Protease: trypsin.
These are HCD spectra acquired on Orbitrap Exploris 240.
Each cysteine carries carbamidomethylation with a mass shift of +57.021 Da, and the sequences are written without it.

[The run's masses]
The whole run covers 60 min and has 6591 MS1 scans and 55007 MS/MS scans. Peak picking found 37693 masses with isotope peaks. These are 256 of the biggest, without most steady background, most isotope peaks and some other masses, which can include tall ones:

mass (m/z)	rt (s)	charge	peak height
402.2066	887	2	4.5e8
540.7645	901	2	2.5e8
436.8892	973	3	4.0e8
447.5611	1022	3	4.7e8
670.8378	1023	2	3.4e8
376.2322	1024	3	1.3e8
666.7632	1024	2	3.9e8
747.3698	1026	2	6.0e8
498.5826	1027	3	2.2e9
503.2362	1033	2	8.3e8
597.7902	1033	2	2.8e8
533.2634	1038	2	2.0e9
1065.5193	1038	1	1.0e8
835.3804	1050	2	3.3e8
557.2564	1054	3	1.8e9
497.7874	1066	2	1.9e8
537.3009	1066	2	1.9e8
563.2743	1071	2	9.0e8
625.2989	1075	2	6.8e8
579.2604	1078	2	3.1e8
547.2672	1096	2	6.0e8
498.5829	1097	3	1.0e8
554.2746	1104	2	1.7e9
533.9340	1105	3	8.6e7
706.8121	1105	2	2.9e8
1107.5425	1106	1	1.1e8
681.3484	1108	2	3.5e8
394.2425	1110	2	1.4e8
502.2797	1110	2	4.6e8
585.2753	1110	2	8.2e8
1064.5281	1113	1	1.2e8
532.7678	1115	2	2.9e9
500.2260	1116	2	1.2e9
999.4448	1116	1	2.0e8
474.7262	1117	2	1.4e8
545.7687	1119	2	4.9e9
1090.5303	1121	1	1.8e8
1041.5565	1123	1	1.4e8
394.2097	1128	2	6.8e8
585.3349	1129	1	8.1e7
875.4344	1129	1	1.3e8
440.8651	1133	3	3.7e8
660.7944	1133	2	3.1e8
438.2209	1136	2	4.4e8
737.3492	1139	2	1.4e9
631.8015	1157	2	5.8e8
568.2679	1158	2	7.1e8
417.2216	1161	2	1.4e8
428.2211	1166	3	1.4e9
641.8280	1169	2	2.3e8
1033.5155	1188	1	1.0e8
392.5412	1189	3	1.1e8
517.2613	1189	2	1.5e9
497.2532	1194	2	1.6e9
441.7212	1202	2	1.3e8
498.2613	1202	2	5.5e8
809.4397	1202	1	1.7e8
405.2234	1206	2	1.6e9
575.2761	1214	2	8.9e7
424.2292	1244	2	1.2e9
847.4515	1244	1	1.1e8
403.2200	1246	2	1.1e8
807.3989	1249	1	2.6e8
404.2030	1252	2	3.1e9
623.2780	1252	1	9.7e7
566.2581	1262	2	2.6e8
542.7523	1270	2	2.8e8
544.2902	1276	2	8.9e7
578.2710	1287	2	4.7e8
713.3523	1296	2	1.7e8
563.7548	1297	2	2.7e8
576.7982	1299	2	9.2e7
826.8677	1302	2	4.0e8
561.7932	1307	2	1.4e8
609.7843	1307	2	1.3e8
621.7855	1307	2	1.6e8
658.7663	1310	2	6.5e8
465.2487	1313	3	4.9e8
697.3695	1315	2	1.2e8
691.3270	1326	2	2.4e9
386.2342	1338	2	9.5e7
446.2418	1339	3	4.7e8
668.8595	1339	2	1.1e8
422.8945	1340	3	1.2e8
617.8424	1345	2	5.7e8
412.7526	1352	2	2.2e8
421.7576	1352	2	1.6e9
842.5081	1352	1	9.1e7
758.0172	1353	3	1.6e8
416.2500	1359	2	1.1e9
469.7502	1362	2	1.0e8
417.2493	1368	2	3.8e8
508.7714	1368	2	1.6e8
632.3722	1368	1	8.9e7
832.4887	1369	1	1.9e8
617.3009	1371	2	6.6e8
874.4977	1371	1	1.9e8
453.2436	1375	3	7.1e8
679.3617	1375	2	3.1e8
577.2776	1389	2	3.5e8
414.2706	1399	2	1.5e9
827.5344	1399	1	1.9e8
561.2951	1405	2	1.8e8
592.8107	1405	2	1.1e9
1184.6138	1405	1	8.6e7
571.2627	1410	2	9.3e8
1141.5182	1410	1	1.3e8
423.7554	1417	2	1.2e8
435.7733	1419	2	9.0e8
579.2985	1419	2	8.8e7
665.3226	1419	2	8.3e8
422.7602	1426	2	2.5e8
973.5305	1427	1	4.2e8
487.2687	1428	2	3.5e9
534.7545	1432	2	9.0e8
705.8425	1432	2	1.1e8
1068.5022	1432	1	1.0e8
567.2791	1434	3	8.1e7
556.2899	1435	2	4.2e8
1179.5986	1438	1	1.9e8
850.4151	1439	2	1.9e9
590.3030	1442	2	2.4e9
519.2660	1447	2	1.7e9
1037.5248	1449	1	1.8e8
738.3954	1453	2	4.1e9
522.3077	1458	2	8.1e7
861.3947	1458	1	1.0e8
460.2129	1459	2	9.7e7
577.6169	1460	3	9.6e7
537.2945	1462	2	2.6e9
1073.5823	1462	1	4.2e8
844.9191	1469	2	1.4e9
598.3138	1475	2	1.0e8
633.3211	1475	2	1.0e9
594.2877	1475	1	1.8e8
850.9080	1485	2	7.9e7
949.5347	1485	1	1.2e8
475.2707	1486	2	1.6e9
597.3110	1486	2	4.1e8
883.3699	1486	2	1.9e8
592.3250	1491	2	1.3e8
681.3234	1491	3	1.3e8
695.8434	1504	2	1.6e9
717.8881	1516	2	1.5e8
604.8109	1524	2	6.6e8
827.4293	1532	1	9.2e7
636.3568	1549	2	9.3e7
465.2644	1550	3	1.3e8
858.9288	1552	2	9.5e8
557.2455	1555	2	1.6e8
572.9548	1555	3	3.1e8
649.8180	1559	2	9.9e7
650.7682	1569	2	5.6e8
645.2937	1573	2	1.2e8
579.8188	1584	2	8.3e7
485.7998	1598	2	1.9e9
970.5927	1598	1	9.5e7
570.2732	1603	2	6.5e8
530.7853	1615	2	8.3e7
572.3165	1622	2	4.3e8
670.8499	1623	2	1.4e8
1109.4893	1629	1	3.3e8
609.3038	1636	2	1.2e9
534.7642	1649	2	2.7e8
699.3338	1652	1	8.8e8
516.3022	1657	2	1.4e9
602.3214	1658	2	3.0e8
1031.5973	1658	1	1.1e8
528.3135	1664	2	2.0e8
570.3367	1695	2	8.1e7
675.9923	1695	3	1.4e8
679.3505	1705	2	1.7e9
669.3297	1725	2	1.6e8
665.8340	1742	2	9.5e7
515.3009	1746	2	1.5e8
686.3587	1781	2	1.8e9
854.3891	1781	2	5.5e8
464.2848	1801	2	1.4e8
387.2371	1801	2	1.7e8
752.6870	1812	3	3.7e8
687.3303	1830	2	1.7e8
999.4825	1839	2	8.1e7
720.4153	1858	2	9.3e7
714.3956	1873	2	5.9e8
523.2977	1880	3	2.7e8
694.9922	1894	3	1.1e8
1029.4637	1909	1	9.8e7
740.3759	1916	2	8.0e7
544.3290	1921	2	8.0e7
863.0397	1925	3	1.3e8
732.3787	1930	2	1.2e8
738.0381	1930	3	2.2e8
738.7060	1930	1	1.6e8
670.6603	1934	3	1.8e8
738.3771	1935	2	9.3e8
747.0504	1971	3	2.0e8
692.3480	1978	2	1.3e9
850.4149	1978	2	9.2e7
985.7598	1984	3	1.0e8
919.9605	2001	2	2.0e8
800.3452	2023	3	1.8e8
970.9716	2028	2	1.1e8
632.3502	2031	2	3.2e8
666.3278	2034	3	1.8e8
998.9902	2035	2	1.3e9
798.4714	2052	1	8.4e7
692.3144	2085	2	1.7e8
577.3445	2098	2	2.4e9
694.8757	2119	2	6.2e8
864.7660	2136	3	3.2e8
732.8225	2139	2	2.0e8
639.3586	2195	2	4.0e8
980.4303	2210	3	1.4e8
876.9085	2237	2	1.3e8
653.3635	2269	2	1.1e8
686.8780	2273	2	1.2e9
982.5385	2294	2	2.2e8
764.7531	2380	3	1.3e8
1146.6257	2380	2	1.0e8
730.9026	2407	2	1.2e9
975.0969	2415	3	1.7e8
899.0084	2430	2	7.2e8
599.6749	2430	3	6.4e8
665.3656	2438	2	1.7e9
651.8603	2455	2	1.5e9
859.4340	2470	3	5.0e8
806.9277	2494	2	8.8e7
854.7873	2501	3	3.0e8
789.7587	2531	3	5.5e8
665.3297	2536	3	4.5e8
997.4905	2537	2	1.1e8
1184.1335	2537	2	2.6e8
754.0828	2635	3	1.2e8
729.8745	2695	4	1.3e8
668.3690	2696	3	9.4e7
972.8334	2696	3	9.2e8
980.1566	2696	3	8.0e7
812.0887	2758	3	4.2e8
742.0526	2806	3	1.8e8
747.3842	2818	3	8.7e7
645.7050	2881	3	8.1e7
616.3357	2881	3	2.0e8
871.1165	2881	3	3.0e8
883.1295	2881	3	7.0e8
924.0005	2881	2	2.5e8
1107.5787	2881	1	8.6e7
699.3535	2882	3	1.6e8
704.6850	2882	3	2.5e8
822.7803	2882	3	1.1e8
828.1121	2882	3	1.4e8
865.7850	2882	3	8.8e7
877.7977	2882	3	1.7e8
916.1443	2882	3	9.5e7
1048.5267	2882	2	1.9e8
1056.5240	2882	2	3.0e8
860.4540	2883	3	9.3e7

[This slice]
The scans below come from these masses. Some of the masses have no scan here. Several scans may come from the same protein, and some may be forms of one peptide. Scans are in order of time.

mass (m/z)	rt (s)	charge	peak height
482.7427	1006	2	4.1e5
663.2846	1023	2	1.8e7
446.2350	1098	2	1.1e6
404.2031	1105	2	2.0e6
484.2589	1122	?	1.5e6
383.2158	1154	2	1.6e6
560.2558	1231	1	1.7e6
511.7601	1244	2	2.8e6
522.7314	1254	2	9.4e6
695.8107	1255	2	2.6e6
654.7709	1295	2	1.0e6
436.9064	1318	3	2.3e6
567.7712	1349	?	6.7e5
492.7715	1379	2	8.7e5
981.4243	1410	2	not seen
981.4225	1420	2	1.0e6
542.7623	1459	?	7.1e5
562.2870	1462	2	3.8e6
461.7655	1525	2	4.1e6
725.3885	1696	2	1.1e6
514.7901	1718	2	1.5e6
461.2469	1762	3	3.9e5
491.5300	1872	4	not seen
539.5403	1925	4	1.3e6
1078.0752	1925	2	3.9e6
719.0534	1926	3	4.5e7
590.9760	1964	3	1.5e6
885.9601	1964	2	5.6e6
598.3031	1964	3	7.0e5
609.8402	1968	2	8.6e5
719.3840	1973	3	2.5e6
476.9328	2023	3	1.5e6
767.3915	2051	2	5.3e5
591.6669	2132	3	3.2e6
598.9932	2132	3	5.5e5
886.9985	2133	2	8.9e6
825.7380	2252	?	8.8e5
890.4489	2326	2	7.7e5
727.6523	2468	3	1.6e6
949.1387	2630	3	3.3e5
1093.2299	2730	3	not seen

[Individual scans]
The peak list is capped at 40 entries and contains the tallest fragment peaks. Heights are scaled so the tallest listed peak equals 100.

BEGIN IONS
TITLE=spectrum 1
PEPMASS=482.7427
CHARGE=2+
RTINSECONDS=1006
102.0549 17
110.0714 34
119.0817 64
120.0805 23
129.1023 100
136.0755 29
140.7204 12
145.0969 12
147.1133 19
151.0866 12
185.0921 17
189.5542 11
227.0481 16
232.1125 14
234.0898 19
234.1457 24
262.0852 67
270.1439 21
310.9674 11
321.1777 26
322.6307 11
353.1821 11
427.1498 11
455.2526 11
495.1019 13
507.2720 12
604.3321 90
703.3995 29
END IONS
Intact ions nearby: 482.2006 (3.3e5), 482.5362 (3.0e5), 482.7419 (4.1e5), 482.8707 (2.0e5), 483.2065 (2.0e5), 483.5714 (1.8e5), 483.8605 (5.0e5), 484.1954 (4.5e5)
Peptide: TCVPSVSSK [99%]
Ion assignments: 129.1023 is y1-H2O, 147.1133 is y1, 234.0898 is a2, 234.1457 is y2, 262.0852 is b2, 321.1777 is y3, 604.3321 is y6, 703.3995 is y7

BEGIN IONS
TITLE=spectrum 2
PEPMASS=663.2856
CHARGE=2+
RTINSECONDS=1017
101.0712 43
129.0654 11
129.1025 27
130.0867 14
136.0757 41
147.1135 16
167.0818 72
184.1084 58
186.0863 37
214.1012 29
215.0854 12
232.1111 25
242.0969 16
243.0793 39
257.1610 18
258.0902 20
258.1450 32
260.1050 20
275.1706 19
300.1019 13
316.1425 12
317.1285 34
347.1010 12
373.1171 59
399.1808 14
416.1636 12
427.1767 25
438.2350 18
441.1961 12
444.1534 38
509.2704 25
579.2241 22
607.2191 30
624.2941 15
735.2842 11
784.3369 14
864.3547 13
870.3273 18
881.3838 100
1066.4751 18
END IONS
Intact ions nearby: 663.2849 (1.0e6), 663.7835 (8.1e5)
Peptide: QMGQPCDAYQK [99%]
Ion assignments: 101.0712 is a1, 129.1025 is y1-H2O, 130.0867 is y1-NH3, 136.0757 is imm(Y), 147.1135 is y1, 186.0863 is int(GQ), 232.1111 is a2, 242.0969 is b2-H2O, 243.0793 is b2-NH3, 257.1610 is y2-H2O, 258.0902 is int(PC), 258.1450 is y2-NH3, 260.1050 is b2, 275.1706 is y2, 300.1019 is b3-NH3, 317.1285 is b3, 347.1010 is int(CDA), 373.1171 is int(PCD), 427.1767 is b4-H2O, 438.2350 is y3, 441.1961 is y7++, 444.1534 is int(PCDA), 509.2704 is y4, 607.2191 is int(PCDAY), 624.2941 is y5, 784.3369 is y6, 864.3547 is y7-NH3, 870.3273 is b8-H2O, 881.3838 is y7, 1066.4751 is y9

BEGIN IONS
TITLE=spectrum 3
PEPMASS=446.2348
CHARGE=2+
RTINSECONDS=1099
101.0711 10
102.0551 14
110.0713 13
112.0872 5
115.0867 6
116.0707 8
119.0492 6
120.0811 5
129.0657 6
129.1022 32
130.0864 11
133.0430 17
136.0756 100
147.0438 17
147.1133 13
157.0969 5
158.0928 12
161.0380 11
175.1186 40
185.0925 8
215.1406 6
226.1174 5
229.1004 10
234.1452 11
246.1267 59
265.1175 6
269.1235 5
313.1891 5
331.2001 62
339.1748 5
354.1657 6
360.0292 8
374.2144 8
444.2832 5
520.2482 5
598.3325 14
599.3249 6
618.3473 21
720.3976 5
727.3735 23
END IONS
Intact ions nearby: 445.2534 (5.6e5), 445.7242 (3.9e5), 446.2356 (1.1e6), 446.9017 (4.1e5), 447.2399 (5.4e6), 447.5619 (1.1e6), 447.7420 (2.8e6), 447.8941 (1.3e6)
Peptide: CISSLPSK [99%]
Ion assignments: 129.1022 is y1-H2O, 130.0864 is y1-NH3, 133.0430 is a1, 147.1133 is y1, 234.1452 is y2, 246.1267 is a2, 313.1891 is y3-H2O, 331.2001 is y3, 444.2832 is y4, 618.3473 is y6

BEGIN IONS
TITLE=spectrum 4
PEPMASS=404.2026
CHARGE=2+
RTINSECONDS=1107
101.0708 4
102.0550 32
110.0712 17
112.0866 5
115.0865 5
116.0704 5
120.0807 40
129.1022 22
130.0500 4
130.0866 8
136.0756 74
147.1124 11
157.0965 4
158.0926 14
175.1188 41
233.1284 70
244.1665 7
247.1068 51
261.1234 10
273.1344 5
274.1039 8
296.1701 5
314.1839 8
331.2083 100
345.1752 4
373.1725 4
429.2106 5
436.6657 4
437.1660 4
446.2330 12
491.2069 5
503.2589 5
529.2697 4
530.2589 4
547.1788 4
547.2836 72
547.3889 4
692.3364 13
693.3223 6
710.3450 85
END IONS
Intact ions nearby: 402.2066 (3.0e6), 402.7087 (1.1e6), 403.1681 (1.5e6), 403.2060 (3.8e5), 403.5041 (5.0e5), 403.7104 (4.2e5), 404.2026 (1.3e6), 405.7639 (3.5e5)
Peptide: PYTDGVR [99%]
Ion assignments: 112.0866 is imm(R-NH3), 129.1022 is int(GV-CO), 136.0756 is imm(Y), 157.0965 is int(GV), 158.0926 is y1-NH3, 175.1188 is y1, 233.1284 is a2, 261.1234 is b2, 274.1039 is int(TDG), 314.1839 is y3-NH3, 331.2083 is y3, 373.1725 is int(TDGV), 429.2106 is y4-NH3, 437.1660 is int(YTDG), 446.2330 is y4, 529.2697 is y5-H2O, 530.2589 is y5-NH3, 547.2836 is y5, 692.3364 is y6-H2O, 693.3223 is y6-NH3, 710.3450 is y6

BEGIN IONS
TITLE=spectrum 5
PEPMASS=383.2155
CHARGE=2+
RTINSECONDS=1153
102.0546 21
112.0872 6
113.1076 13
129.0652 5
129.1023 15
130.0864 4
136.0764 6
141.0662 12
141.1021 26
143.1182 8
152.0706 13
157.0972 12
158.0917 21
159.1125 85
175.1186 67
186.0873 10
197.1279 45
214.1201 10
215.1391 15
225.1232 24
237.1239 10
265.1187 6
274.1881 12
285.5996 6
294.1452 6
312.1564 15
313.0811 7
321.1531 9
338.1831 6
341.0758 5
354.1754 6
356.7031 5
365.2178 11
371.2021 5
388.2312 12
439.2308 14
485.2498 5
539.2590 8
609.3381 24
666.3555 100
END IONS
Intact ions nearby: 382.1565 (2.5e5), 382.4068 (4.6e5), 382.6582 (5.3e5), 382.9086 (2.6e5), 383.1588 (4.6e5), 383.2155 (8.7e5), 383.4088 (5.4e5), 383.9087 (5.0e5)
Peptide: VGGLTYR [99%]
Ion assignments: 112.0872 is imm(R-NH3), 129.1023 is a2, 136.0764 is imm(Y), 157.0972 is b2, 158.0917 is y1-NH3, 175.1186 is y1, 197.1279 is int(LT-H2O), 214.1201 is b3, 215.1391 is int(LT), 237.1239 is int(TY-CO), 265.1187 is int(TY), 321.1531 is y2-NH3, 338.1831 is y2, 439.2308 is y3, 609.3381 is y5, 666.3555 is y6

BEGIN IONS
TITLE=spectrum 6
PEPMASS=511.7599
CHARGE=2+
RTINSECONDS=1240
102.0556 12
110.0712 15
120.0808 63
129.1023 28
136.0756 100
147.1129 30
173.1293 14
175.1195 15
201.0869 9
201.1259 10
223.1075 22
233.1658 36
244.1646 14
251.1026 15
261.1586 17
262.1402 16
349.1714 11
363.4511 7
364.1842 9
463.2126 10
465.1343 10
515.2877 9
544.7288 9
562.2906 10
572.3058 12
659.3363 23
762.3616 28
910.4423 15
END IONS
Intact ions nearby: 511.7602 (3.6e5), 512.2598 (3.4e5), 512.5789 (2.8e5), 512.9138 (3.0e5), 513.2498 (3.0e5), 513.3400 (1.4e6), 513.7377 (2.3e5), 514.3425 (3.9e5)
Peptide: IFAEVNSDK [99%]
Ion assignments: 102.0556 is imm(E), 120.0808 is imm(F), 129.1023 is y1-H2O, 147.1129 is y1, 201.0869 is int(AE), 223.1075 is y4-H2O++, 233.1658 is a2, 261.1586 is b2, 262.1402 is y2, 349.1714 is y3, 463.2126 is y4, 562.2906 is y5, 762.3616 is y7

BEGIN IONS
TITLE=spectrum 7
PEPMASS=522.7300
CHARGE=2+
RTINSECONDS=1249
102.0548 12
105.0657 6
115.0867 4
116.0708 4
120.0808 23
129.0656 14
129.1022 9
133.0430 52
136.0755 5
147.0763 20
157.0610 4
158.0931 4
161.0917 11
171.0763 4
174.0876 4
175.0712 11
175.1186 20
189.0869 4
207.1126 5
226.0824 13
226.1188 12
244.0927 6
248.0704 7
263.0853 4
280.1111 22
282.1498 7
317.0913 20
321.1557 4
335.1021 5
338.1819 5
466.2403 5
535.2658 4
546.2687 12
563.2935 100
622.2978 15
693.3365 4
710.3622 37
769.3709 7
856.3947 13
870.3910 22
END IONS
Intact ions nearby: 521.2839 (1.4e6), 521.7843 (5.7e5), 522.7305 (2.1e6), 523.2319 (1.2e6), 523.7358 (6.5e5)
Peptide: SSCFPQYR [99%]
Ion assignments: 120.0808 is imm(F), 133.0430 is imm(C(cam)), 136.0755 is imm(Y), 147.0763 is a2, 157.0610 is b2-H2O, 158.0931 is y1-NH3, 175.0712 is b2, 175.1186 is y1, 226.1188 is int(PQ), 248.0704 is int(SC), 282.1498 is y4++, 317.0913 is b3-H2O, 321.1557 is y2-NH3, 335.1021 is b3, 338.1819 is y2, 466.2403 is y3, 546.2687 is y4-NH3, 563.2935 is y4, 693.3365 is y5-NH3, 710.3622 is y5, 870.3910 is y6

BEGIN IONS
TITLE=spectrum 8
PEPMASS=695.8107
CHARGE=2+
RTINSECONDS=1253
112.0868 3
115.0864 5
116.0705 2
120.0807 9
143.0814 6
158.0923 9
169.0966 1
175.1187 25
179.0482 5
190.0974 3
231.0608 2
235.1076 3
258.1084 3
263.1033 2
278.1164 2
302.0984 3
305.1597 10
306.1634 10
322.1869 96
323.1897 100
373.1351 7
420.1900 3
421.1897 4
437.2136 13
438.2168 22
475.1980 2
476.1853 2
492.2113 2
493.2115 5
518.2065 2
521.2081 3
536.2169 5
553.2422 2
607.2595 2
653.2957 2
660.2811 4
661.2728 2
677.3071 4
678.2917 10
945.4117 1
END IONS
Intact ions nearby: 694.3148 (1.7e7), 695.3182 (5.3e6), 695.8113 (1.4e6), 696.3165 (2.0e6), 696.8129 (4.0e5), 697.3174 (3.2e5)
Peptide: AGDKDDITEPAVC [60%]; else something else [40%]
Ion assignments: 179.0482 is y1, 278.1164 is y2, 660.2811 is y12++, 945.4117 is b9

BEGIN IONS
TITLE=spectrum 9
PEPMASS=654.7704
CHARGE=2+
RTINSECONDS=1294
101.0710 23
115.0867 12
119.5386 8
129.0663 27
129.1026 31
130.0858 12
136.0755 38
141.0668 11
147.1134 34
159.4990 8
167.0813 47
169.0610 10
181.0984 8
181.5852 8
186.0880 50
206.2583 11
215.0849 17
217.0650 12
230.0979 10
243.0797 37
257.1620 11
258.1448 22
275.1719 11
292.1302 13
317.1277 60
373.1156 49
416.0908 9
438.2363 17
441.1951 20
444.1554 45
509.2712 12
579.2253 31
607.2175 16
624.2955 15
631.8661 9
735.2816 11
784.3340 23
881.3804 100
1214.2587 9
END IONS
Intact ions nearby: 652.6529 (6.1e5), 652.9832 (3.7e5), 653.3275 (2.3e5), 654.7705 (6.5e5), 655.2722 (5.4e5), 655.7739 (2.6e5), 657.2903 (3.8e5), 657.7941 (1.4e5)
Relative to scan 2, this peptide measures about 17.03 Da lighter. The peaks in common include that scan's y1, y2, y3, y4, y5, y6, y7 and y7++. Shifted by that mass: scan 2's b2 to 243.0797.
Peptide: [-17.0265]-QMGQPCDAYQK [99%]
Ion assignments: 101.0710 is imm(Q), 129.1026 is y1-H2O, 130.0858 is y1-NH3, 136.0755 is imm(Y), 147.1134 is y1, 215.0849 is a2, 243.0797 is b2, 257.1620 is y2-H2O, 258.1448 is y2-NH3, 275.1719 is y2, 317.1277 is int(MGQ), 373.1156 is int(PCD), 438.2363 is y3, 441.1951 is y7++, 444.1554 is int(PCDA), 509.2712 is y4, 607.2175 is int(PCDAY), 624.2955 is y5, 735.2816 is int(PCDAYQ), 784.3340 is y6, 881.3804 is y7

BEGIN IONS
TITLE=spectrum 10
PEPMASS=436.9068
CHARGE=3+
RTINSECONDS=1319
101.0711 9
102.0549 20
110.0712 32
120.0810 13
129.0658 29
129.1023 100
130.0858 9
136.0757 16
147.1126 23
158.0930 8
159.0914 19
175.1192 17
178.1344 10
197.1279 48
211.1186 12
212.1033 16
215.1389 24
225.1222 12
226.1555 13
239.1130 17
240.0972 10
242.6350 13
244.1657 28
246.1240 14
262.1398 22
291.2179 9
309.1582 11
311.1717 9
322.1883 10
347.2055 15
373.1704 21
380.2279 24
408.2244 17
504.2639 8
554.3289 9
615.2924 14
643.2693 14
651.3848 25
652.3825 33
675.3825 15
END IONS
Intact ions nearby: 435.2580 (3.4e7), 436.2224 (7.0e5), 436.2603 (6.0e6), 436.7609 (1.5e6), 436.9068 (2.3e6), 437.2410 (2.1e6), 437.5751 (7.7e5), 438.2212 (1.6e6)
Peptide: QQSWKPPNVPK [90%]
Ion assignments: 101.0711 is a1, 129.1023 is y1-H2O, 130.0858 is y1-NH3, 147.1126 is y1, 159.0914 is imm(W), 226.1555 is y2-H2O, 239.1130 is b2-H2O, 240.0972 is b2-NH3, 244.1657 is y2, 554.3289 is y5, 651.3848 is y6

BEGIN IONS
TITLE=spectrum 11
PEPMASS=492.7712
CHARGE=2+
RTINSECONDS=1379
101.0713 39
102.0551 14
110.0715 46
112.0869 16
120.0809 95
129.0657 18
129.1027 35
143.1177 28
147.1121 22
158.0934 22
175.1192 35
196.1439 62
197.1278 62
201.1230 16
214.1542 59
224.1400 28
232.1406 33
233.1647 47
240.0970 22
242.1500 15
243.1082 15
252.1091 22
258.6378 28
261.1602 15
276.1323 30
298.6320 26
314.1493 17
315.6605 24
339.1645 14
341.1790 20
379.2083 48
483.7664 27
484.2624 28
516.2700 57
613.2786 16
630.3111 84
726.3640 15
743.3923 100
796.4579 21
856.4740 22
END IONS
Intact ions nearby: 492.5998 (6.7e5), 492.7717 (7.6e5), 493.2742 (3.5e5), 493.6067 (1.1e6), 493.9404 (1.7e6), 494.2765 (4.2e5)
Peptide: QLLNHFGR [99%]
Ion assignments: 101.0713 is a1, 110.0715 is imm(H), 112.0869 is imm(R-NH3), 120.0809 is imm(F), 158.0934 is y1-NH3, 175.1192 is y1, 214.1542 is a2, 224.1400 is b2-H2O, 232.1406 is y2, 242.1500 is b2, 252.1091 is int(NH), 258.6378 is y4++, 315.6605 is y5++, 379.2083 is y3, 483.7664 is precursor-H2O++, 484.2624 is precursor-NH3++, 516.2700 is y4, 613.2786 is y5-NH3, 630.3111 is y5, 726.3640 is y6-NH3, 743.3923 is y6, 856.4740 is y7

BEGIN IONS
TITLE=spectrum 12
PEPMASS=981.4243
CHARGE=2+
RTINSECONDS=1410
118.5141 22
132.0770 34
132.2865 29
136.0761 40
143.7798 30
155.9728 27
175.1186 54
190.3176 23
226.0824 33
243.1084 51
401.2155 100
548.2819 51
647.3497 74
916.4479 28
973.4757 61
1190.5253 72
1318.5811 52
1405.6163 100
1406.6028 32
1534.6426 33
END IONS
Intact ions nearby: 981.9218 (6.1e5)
Peptide: NQGQESGAGCGPGDVFPER [99%]
Ion assignments: 175.1186 is y1, 226.0824 is b2-NH3, 243.1084 is b2, 401.2155 is y3, 548.2819 is y4, 647.3497 is y5, 916.4479 is y8, 973.4757 is y9, 1190.5253 is y11, 1318.5811 is y13, 1405.6163 is y14

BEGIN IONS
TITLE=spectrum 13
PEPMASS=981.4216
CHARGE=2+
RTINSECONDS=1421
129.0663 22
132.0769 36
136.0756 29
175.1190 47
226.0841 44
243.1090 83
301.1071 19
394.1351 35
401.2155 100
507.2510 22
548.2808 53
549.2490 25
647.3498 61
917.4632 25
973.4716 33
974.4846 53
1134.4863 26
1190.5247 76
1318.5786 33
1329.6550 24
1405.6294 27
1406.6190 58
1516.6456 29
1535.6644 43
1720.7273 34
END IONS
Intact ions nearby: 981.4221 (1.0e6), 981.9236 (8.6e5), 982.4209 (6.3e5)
Same precursor as scan 12 and at about the same time. Shared peaks include that scan's y1, y3, y4, y5, y9, y11, y13 and y14.
Peptide: NQGQESGAGCGPGDVFPER [99%]
Ion assignments: 129.0663 is int(GA), 175.1190 is y1, 226.0841 is b2-NH3, 243.1090 is b2, 401.2155 is y3, 548.2808 is y4, 647.3498 is y5, 973.4716 is y9, 1190.5247 is y11, 1318.5786 is y13, 1405.6294 is y14, 1516.6456 is y15-H2O

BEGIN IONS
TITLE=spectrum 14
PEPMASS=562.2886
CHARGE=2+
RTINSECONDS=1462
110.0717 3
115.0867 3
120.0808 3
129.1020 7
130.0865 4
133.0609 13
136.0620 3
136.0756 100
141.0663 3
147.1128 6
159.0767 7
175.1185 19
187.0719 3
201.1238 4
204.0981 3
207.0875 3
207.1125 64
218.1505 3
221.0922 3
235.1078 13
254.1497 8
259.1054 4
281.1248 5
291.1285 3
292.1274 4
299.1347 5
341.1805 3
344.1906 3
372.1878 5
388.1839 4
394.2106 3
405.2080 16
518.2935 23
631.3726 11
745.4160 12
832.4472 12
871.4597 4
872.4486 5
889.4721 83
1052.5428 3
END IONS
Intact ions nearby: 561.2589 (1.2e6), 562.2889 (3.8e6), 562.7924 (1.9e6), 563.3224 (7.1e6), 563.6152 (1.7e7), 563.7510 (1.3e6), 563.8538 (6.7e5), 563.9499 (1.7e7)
Peptide: AYGSNLLTER [99%]
Ion assignments: 136.0756 is imm(Y), 175.1185 is y1, 207.1125 is a2, 221.0922 is int(YG), 235.1078 is b2, 259.1054 is int(GSN), 292.1274 is b3, 372.1878 is int(GSNL), 388.1839 is y3-NH3, 405.2080 is y3, 518.2935 is y4, 631.3726 is y5, 745.4160 is y6, 832.4472 is y7, 871.4597 is y8-H2O, 872.4486 is y8-NH3, 889.4721 is y8, 1052.5428 is y9

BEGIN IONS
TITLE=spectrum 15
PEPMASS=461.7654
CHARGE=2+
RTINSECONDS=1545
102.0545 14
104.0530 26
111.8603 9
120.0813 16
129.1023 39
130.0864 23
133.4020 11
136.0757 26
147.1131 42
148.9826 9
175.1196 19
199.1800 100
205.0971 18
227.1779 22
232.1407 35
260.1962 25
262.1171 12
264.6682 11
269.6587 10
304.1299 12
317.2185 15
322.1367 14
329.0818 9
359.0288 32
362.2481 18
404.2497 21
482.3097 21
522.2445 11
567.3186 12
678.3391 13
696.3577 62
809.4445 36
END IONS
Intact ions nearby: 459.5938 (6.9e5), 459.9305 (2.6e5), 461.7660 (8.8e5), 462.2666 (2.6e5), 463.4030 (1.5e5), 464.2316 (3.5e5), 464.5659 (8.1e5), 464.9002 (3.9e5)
Peptide: LLEYSGLK [99%]
Ion assignments: 102.0545 is imm(E), 129.1023 is y1-H2O, 130.0864 is y1-NH3, 136.0757 is imm(Y), 147.1131 is y1, 199.1800 is a2, 227.1779 is b2, 260.1962 is y2, 317.2185 is y3, 404.2497 is y4, 567.3186 is y5, 678.3391 is y6-H2O, 696.3577 is y6, 809.4445 is y7

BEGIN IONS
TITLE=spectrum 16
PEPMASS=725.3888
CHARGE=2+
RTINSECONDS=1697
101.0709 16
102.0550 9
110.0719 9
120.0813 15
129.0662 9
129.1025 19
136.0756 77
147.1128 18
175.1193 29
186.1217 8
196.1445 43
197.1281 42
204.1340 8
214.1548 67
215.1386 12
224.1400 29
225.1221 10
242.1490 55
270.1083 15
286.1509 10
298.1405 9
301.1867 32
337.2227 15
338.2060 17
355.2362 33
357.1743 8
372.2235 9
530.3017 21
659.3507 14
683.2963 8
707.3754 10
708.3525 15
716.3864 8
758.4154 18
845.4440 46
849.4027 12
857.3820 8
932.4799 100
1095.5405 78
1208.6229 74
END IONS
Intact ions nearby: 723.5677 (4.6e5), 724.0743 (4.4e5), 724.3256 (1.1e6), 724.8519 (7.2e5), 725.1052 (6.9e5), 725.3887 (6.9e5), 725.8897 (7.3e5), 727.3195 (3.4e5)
Peptide: QLLYSSVENIQR [99%]
Ion assignments: 101.0709 is a1, 102.0550 is imm(E), 136.0756 is imm(Y), 175.1193 is y1, 214.1548 is a2, 224.1400 is b2-H2O, 225.1221 is b2-NH3, 242.1490 is b2, 286.1509 is y2-NH3, 337.2227 is b3-H2O, 338.2060 is b3-NH3, 355.2362 is b3, 357.1743 is int(ENI), 530.3017 is y4, 659.3507 is y5, 716.3864 is precursor-H2O++, 758.4154 is y6, 845.4440 is y7, 932.4799 is y8, 1095.5405 is y9, 1208.6229 is y10

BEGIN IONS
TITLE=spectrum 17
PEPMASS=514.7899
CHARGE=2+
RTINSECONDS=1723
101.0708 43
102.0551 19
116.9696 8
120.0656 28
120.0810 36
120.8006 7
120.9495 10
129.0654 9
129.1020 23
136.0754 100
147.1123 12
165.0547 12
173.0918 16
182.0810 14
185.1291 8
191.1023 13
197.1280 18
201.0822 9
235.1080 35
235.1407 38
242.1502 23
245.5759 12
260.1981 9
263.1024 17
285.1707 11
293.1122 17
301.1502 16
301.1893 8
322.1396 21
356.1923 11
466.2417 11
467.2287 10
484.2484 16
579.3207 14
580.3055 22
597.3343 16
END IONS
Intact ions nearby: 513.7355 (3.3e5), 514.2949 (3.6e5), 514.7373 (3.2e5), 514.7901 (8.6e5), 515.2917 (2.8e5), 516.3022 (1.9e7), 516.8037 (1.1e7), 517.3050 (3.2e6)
Peptide: QLQNIIQAT [99%]
Ion assignments: 101.0708 is a1, 102.0551 is y1-H2O, 120.0656 is y1, 173.0918 is y2-H2O, 191.1023 is y2, 242.1502 is b2, 301.1502 is y3-H2O, 356.1923 is int(LQN), 466.2417 is b4-H2O, 467.2287 is b4-NH3, 484.2484 is b4, 579.3207 is b5-H2O, 580.3055 is b5-NH3, 597.3343 is b5

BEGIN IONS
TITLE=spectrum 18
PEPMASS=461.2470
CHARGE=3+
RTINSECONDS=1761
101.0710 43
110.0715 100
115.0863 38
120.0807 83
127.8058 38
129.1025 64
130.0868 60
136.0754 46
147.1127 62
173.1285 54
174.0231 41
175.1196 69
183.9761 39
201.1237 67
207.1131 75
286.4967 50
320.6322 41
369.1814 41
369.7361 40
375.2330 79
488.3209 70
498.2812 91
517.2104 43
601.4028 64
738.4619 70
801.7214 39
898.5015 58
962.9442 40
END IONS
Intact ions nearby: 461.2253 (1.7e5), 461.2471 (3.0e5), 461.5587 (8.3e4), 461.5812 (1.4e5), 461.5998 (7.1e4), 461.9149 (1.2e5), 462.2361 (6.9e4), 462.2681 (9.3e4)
Peptide: EGLSPCHLLTVR [99%]
Ion assignments: 110.0715 is imm(H), 173.1285 is int(LS-CO), 175.1196 is y1, 201.1237 is int(LS), 369.1814 is b4-H2O, 369.7361 is y6++, 375.2330 is y3, 488.3209 is y4, 498.2812 is y8++, 601.4028 is y5, 738.4619 is y6, 898.5015 is y7

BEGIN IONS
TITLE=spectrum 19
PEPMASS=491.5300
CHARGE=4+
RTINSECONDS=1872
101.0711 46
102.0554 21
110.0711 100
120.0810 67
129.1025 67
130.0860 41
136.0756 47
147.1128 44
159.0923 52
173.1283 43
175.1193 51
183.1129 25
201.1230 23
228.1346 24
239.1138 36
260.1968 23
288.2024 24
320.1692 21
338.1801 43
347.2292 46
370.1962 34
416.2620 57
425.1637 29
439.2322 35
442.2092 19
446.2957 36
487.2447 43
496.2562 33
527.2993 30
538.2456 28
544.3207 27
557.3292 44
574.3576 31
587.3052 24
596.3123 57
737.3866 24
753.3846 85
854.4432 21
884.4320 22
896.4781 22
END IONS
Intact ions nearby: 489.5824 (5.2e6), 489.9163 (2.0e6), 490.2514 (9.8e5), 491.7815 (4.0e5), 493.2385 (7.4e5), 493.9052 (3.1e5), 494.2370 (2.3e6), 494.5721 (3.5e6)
Peptide: SLHTPSLRPSDVVQVSLK [99%]
Ion assignments: 101.0711 is imm(Q), 110.0711 is imm(H), 129.1025 is y1-H2O, 130.0860 is y1-NH3, 147.1128 is y1, 173.1283 is a2, 183.1129 is b2-H2O, 201.1230 is b2, 228.1346 is int(VQ), 239.1138 is int(HT), 260.1968 is y2, 320.1692 is b3-H2O, 338.1801 is b3, 347.2292 is y3, 439.2322 is b4, 446.2957 is y4, 527.2993 is y10-H2O++, 557.3292 is y5-NH3, 574.3576 is y5, 587.3052 is b11-H2O++, 596.3123 is b11++

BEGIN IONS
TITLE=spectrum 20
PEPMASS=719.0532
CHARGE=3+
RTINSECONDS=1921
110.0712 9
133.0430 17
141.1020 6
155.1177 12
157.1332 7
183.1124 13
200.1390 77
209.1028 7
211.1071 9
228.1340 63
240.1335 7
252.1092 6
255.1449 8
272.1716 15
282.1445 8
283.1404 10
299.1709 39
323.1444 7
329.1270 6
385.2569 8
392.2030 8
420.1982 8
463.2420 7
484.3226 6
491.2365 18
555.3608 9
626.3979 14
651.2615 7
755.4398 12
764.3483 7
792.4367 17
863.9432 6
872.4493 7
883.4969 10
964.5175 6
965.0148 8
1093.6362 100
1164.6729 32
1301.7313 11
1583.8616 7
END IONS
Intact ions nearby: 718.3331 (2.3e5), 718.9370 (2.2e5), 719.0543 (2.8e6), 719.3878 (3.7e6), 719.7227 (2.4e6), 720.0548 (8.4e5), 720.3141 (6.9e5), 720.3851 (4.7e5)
Peptide: NLALCPANHAPLQEAAVIPR [99%]
Ion assignments: 110.0712 is imm(H), 133.0430 is imm(C(cam)), 200.1390 is a2, 209.1028 is int(HA), 211.1071 is b2-NH3, 228.1340 is b2, 252.1092 is int(NH), 255.1449 is y2-NH3, 272.1716 is y2, 282.1445 is b3-NH3, 283.1404 is int(PAN), 299.1709 is b3, 323.1444 is int(ANH), 329.1270 is int(CPA), 385.2569 is y3, 420.1982 is int(PANH), 484.3226 is y4, 491.2365 is int(PANHA), 555.3608 is y5, 626.3979 is y6, 755.4398 is y7, 792.4367 is y15++, 863.9432 is y16-NH3++, 872.4493 is y16++, 883.4969 is y8, 964.5175 is y18++, 965.0148 is y18++ iso1, 1093.6362 is y10, 1164.6729 is y11, 1301.7313 is y12, 1583.8616 is y15

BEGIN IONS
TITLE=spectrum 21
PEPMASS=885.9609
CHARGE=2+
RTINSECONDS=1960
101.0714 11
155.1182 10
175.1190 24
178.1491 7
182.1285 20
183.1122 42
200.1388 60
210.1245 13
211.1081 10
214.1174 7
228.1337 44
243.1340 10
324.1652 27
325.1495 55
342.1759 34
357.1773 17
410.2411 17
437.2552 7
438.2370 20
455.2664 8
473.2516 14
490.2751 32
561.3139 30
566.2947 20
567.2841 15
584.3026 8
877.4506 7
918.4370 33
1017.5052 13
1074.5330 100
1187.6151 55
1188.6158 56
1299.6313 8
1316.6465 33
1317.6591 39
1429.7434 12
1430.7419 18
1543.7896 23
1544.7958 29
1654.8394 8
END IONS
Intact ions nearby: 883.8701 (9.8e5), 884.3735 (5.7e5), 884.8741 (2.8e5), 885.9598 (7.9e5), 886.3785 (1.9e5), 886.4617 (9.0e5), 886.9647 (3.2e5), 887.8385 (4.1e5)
Peptide: QVNLEIGVNNEAPFAR [99%]
Ion assignments: 101.0714 is a1, 175.1190 is y1, 200.1388 is a2, 210.1245 is b2-H2O, 211.1081 is b2-NH3, 214.1174 is int(VN), 228.1337 is b2, 243.1340 is int(LE), 324.1652 is b3-H2O, 325.1495 is b3-NH3, 342.1759 is b3, 357.1773 is int(NLE), 437.2552 is b4-H2O, 438.2370 is b4-NH3, 455.2664 is b4, 473.2516 is y4-NH3, 490.2751 is y4, 561.3139 is y5, 566.2947 is b5-H2O, 567.2841 is b5-NH3, 584.3026 is b5, 877.4506 is precursor-NH3++, 918.4370 is y8, 1017.5052 is y9, 1074.5330 is y10, 1187.6151 is y11, 1188.6158 is y11 iso1, 1299.6313 is y12-NH3, 1316.6465 is y12, 1317.6591 is y12 iso1, 1429.7434 is y13, 1430.7419 is y13 iso1, 1543.7896 is y14, 1544.7958 is y14 iso1

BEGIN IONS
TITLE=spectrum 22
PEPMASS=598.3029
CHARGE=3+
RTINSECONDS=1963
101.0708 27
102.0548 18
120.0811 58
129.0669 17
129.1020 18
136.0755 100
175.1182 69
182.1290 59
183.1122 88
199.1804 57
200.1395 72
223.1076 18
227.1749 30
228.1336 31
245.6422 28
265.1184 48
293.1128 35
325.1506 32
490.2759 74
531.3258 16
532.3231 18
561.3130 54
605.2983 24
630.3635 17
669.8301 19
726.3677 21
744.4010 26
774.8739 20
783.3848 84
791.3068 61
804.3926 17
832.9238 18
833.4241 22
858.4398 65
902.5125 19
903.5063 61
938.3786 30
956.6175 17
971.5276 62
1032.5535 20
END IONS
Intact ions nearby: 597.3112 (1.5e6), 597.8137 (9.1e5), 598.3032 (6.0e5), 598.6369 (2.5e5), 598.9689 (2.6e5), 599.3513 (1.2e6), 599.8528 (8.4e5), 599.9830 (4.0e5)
Against scan 21, the neutral mass is about 21.98 Da heavier. Shared peaks include scan 21's b2, y1, y4 and y5.
Peptide: QVNLEIGVNNEAPFAR plus a sodium ion in place of a proton (+21.982 Da), site not determined [90%]
Ion assignments: 101.0708 is a1, 102.0548 is imm(E), 120.0811 is imm(F), 175.1182 is y1, 200.1395 is a2, 228.1336 is b2, 245.6422 is y4++, 325.1506 is b3-NH3, 490.2759 is y4, 561.3130 is y5, 605.2983 is y11++, 669.8301 is y12++, 726.3677 is y13++, 774.8739 is y14-NH3++, 783.3848 is y14++, 832.9238 is y15++, 833.4241 is y15++ iso1

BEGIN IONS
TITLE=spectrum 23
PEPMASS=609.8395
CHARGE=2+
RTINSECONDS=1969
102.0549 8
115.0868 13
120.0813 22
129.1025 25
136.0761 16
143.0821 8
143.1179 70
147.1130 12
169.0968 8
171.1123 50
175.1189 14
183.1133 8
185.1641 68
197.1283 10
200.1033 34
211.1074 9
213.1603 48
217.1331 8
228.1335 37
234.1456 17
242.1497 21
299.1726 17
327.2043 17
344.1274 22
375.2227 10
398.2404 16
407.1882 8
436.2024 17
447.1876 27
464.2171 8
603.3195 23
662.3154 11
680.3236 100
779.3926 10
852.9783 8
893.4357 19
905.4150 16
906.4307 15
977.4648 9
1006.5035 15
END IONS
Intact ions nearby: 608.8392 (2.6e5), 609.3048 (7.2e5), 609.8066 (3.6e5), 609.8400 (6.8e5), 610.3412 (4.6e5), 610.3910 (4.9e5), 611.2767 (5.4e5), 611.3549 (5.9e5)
Peptide: LVLNVPFSDSK [99%]
Ion assignments: 120.0813 is imm(F), 129.1025 is y1-H2O, 147.1130 is y1, 185.1641 is a2, 213.1603 is b2, 234.1456 is y2, 327.2043 is int(VLN), 436.2024 is y4, 447.1876 is int(PFSD), 662.3154 is y6-H2O, 680.3236 is y6, 779.3926 is y7, 893.4357 is y8
Likely interfering peptide: AVAAGMNPMDLK/2 at m/z 609.30, with 171.1123 is b2, 242.1497 is b3, 375.2227 is y3, 603.3195 is y5, 905.4150 is y8

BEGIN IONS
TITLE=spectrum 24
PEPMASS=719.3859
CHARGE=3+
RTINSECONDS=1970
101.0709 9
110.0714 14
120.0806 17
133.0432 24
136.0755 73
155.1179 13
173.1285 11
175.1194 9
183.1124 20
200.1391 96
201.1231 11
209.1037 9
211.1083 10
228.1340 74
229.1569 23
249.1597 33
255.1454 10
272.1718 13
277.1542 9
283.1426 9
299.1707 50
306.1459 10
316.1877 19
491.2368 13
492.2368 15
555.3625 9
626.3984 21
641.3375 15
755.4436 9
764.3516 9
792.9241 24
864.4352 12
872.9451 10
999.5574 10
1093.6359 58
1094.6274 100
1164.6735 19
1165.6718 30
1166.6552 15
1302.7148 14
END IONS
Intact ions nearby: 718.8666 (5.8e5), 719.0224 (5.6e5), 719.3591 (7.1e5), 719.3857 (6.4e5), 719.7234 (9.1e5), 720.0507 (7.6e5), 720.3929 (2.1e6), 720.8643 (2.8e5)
Peptide: NLALCPANHAPLQ[+0.9840]EAAVIPR [35%]; else NLALCPAN[+0.9840]HAPLQEAAVIPR [30%]; else NLALCPANHAPLQEAAVIPR selected as M+1 [15%]; else something else [20%]
Ion assignments under the best match: 110.0714 is imm(H), 133.0432 is imm(C(cam)), 175.1194 is y1, 200.1391 is a2, 209.1037 is int(HA), 211.1083 is b2-NH3, 228.1340 is b2, 255.1454 is y2-NH3, 272.1718 is y2, 283.1426 is int(PAN), 299.1707 is b3, 491.2368 is int(PANHA), 555.3625 is y5, 626.3984 is y6, 755.4436 is y7, 792.9241 is y15++, 864.4352 is y16-NH3++, 872.9451 is y16++, 1094.6274 is y10, 1165.6718 is y11, 1302.7148 is y12

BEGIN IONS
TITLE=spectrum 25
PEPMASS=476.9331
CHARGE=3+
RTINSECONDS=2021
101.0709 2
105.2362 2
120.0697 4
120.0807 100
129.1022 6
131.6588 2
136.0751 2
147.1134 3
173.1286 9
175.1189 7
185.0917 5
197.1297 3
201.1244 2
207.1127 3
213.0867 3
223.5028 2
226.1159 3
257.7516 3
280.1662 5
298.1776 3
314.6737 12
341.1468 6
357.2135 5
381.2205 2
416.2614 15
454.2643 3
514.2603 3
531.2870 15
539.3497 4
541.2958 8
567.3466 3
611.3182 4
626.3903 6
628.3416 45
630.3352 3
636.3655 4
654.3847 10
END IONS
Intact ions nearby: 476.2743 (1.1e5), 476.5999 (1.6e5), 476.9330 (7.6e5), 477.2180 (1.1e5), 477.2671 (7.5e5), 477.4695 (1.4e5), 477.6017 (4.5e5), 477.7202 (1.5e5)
Peptide: DKLPSLFPDQLR [99%]
Ion assignments: 101.0709 is imm(Q), 120.0807 is imm(F), 173.1286 is int(SL-CO), 175.1189 is y1, 185.0917 is int(PS), 201.1244 is int(SL), 213.0867 is int(PD), 226.1159 is b2-H2O, 280.1662 is int(LPS-H2O), 298.1776 is int(LPS), 314.6737 is y5++, 341.1468 is int(PDQ), 357.2135 is b3, 416.2614 is y3, 454.2643 is b4, 514.2603 is y4-NH3, 531.2870 is y4, 541.2958 is b5, 611.3182 is y5-NH3, 626.3903 is a6, 628.3416 is y5, 636.3655 is b6-H2O, 654.3847 is b6

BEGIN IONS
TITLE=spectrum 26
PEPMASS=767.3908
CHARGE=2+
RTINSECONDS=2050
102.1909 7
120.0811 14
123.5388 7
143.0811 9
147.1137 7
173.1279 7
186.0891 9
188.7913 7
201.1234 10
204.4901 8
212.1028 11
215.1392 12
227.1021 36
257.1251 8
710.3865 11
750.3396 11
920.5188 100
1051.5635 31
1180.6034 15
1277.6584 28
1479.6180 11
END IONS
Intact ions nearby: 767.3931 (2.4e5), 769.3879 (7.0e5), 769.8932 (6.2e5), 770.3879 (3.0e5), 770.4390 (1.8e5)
Peptide: AANPEMPLSFTISR [90%]
Ion assignments: 120.0811 is imm(F), 143.0811 is b2, 173.1279 is int(LS-CO), 186.0891 is int(AN), 201.1234 is int(LS), 212.1028 is int(NP), 215.1392 is int(TI), 227.1021 is int(PE), 257.1251 is b3, 710.3865 is y6, 920.5188 is y8, 1051.5635 is y9, 1180.6034 is y10, 1277.6584 is y11

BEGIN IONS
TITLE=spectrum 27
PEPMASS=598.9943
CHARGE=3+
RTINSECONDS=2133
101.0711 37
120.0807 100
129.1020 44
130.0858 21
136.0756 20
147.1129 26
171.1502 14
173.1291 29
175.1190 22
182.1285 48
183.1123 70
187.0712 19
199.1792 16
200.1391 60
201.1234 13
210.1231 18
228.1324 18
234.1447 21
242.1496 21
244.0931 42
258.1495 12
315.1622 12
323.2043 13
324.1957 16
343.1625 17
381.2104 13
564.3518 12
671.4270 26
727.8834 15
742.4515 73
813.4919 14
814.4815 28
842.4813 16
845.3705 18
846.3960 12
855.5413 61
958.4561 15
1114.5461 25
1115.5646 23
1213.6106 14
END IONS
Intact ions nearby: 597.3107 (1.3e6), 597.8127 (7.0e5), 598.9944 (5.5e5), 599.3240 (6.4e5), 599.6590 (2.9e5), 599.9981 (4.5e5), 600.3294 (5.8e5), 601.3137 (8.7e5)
Peptide: QVILQVGVINEAQFSK with a sodium ion in place of a proton (+21.982 Da) (unlocalised) [90%]
Ion assignments: 101.0711 is a1, 120.0807 is imm(F), 129.1020 is y1-H2O, 130.0858 is y1-NH3, 147.1129 is y1, 200.1391 is a2, 210.1231 is b2-H2O, 228.1324 is b2, 234.1447 is y2, 242.1496 is int(LQ), 323.2043 is b3-H2O, 324.1957 is b3-NH3, 381.2104 is y3, 564.3518 is b5-H2O, 727.8834 is y13++, 845.3705 is y7, 958.4561 is y8, 1114.5461 is y10, 1213.6106 is y11

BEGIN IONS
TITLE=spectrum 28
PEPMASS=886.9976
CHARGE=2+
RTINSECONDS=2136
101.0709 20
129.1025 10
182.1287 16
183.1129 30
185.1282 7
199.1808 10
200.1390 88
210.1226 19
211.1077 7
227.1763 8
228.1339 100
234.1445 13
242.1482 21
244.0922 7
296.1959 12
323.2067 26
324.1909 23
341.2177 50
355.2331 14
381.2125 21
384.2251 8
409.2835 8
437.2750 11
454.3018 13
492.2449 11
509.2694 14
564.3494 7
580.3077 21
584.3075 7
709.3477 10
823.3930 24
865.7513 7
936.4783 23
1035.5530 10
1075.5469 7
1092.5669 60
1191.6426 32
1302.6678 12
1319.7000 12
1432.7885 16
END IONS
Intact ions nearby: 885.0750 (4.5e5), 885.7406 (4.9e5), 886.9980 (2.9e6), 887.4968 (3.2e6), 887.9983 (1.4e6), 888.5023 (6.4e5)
Against scan 27, this peptide measures about 21.98 Da lighter. The peaks in common include scan 27's b2, y2 and y3. Moved by the same mass: that scan's y7 to 823.3930, y8 to 936.4783, y10 to 1092.5669, y11 to 1191.6426.
Peptide: QVILQVGVINEAQFSK [99%]
Ion assignments: 101.0709 is a1, 129.1025 is y1-H2O, 199.1808 is int(IL-CO), 200.1390 is a2, 210.1226 is b2-H2O, 211.1077 is b2-NH3, 227.1763 is int(IL), 228.1339 is b2, 234.1445 is y2, 242.1482 is int(LQ), 244.0922 is int(NE), 323.2067 is b3-H2O, 324.1909 is b3-NH3, 341.2177 is b3, 355.2331 is int(ILQ), 381.2125 is y3, 384.2251 is int(QVGV), 437.2750 is b4-NH3, 454.3018 is b4, 492.2449 is y4-NH3, 509.2694 is y4, 564.3494 is b5-H2O, 580.3077 is y5, 709.3477 is y6, 823.3930 is y7, 936.4783 is y8, 1035.5530 is y9, 1075.5469 is y10-NH3, 1092.5669 is y10, 1191.6426 is y11, 1302.6678 is y12-NH3, 1319.7000 is y12, 1432.7885 is y13

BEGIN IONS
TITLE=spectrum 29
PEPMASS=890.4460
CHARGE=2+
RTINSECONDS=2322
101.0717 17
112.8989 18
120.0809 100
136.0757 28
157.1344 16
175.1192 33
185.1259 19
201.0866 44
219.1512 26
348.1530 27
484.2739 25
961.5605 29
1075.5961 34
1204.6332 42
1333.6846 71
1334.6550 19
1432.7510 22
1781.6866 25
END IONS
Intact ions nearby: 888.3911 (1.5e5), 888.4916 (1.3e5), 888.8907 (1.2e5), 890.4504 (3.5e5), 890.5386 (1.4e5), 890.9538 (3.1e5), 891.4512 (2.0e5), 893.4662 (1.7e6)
Peptide: EAFVEENAFNVEILR [99%]
Ion assignments: 120.0809 is imm(F), 175.1192 is y1, 201.0866 is b2, 348.1530 is b3, 961.5605 is y8, 1075.5961 is y9, 1204.6332 is y10, 1333.6846 is y11, 1432.7510 is y12

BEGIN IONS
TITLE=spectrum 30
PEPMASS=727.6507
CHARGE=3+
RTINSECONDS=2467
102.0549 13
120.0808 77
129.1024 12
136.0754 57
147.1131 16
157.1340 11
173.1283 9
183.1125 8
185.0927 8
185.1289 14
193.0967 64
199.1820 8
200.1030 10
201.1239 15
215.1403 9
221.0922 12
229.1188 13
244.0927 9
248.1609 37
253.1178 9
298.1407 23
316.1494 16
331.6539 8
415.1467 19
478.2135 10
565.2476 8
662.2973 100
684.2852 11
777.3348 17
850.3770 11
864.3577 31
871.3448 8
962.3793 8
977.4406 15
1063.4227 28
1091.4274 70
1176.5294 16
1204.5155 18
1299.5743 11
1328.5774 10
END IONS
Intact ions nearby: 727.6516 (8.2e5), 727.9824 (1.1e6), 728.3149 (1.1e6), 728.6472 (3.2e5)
Peptide: GYFNEELSEILSDPSDDTK, carrying a sodium ion in place of a proton (+21.982 Da) at an undetermined site [90%]
Ion assignments: 102.0549 is imm(E), 120.0808 is imm(F), 129.1024 is y1-H2O, 136.0754 is imm(Y), 147.1131 is y1, 173.1283 is int(LS-CO), 183.1125 is int(LS-H2O), 185.0927 is int(PS), 193.0967 is a2, 201.1239 is int(LS), 221.0922 is b2, 244.0927 is int(NE), 248.1609 is y2, 298.1407 is int(LSD-H2O), 316.1494 is int(LSD), 331.6539 is y6++, 415.1467 is int(DPSD), 478.2135 is y4, 565.2476 is y5, 662.2973 is y6, 777.3348 is y7, 850.3770 is y15++, 864.3577 is y8, 977.4406 is y9, 1091.4274 is b9, 1204.5155 is b10, 1299.5743 is b11-H2O, 1328.5774 is y12

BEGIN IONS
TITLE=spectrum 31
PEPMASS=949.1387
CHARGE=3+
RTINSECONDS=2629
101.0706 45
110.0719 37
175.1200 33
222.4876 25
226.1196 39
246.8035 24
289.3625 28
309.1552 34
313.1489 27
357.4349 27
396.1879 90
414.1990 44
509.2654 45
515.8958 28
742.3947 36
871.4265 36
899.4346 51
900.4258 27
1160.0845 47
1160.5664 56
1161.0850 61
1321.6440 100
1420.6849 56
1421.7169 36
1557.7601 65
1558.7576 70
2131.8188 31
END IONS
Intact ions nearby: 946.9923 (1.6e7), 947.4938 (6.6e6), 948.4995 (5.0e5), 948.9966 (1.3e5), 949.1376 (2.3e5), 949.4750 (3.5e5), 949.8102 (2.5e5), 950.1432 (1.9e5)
Peptide: SPQTIPTYTDALHVYSTVEGYIAYR [90%]
Ion assignments: 101.0706 is imm(Q), 110.0719 is imm(H), 175.1200 is y1, 226.1196 is int(PQ), 313.1489 is b3, 396.1879 is b4-H2O, 414.1990 is b4, 509.2654 is b5-H2O, 742.3947 is y6, 871.4265 is y7, 1160.0845 is y20++, 1321.6440 is y11, 1420.6849 is y12, 1557.7601 is y13, 1558.7576 is y13 iso1

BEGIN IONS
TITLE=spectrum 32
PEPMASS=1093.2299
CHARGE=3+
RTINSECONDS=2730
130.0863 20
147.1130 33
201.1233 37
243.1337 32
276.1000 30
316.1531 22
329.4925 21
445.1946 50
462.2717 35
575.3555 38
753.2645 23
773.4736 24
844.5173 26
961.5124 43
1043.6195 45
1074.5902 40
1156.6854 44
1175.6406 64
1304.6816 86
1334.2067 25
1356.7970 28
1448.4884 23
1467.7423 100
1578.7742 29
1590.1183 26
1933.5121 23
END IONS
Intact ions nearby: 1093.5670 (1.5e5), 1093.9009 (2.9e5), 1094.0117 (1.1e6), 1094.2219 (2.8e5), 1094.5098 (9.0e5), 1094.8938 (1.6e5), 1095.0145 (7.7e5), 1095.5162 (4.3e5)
Peptide: AINAIQKSWTATTYMEYETLTLGDMIRR selected as M+1 [55%]; else something else [45%]
Ion assignments: 961.5124 is y8, 1074.5902 is y9, 1175.6406 is y10, 1304.6816 is y11, 1467.7423 is y12, 1578.7742 is y13-H2O

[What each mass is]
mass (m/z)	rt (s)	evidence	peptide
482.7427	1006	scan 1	TCVPSVSSK
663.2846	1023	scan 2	QMGQPCDAYQK
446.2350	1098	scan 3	CISSLPSK
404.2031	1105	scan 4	PYTDGVR
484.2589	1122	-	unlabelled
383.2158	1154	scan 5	VGGLTYR
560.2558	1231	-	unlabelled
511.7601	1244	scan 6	IFAEVNSDK
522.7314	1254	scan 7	SSCFPQYR
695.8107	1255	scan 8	AGDKDDITEPAVC (uncertain)
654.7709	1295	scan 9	[-17.0265]-QMGQPCDAYQK
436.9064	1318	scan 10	QQSWKPPNVPK
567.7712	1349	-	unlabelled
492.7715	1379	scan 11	QLLNHFGR
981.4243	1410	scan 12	NQGQESGAGCGPGDVFPER
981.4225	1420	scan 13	NQGQESGAGCGPGDVFPER
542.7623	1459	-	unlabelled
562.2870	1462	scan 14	AYGSNLLTER
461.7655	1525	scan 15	LLEYSGLK
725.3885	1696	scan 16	QLLYSSVENIQR
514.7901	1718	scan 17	QLQNIIQAT
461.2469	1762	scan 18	EGLSPCHLLTVR
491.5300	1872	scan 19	SLHTPSLRPSDVVQVSLK
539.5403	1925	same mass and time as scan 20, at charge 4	NLALCPANHAPLQEAAVIPR
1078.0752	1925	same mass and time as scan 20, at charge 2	NLALCPANHAPLQEAAVIPR
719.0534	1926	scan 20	NLALCPANHAPLQEAAVIPR
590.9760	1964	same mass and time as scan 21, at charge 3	QVNLEIGVNNEAPFAR
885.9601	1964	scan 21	QVNLEIGVNNEAPFAR
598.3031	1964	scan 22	QVNLEIGVNNEAPFAR plus a sodium ion in place of a proton (+21.982 Da), site not determined
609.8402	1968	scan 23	LVLNVPFSDSK
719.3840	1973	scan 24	NLALCPANHAPLQ[+0.9840]EAAVIPR (only a guess)
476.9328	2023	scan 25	DKLPSLFPDQLR
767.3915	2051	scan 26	AANPEMPLSFTISR
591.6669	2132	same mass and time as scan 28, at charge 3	QVILQVGVINEAQFSK
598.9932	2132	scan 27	QVILQVGVINEAQFSK with a sodium ion in place of a proton (+21.982 Da) (unlocalised)
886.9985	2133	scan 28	QVILQVGVINEAQFSK
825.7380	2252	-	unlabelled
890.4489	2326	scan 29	EAFVEENAFNVEILR
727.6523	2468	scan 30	GYFNEELSEILSDPSDDTK, carrying a sodium ion in place of a proton (+21.982 Da) at an undetermined site
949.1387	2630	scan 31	SPQTIPTYTDALHVYSTVEGYIAYR
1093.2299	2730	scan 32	AINAIQKSWTATTYMEYETLTLGDMIRR selected as M+1 (uncertain)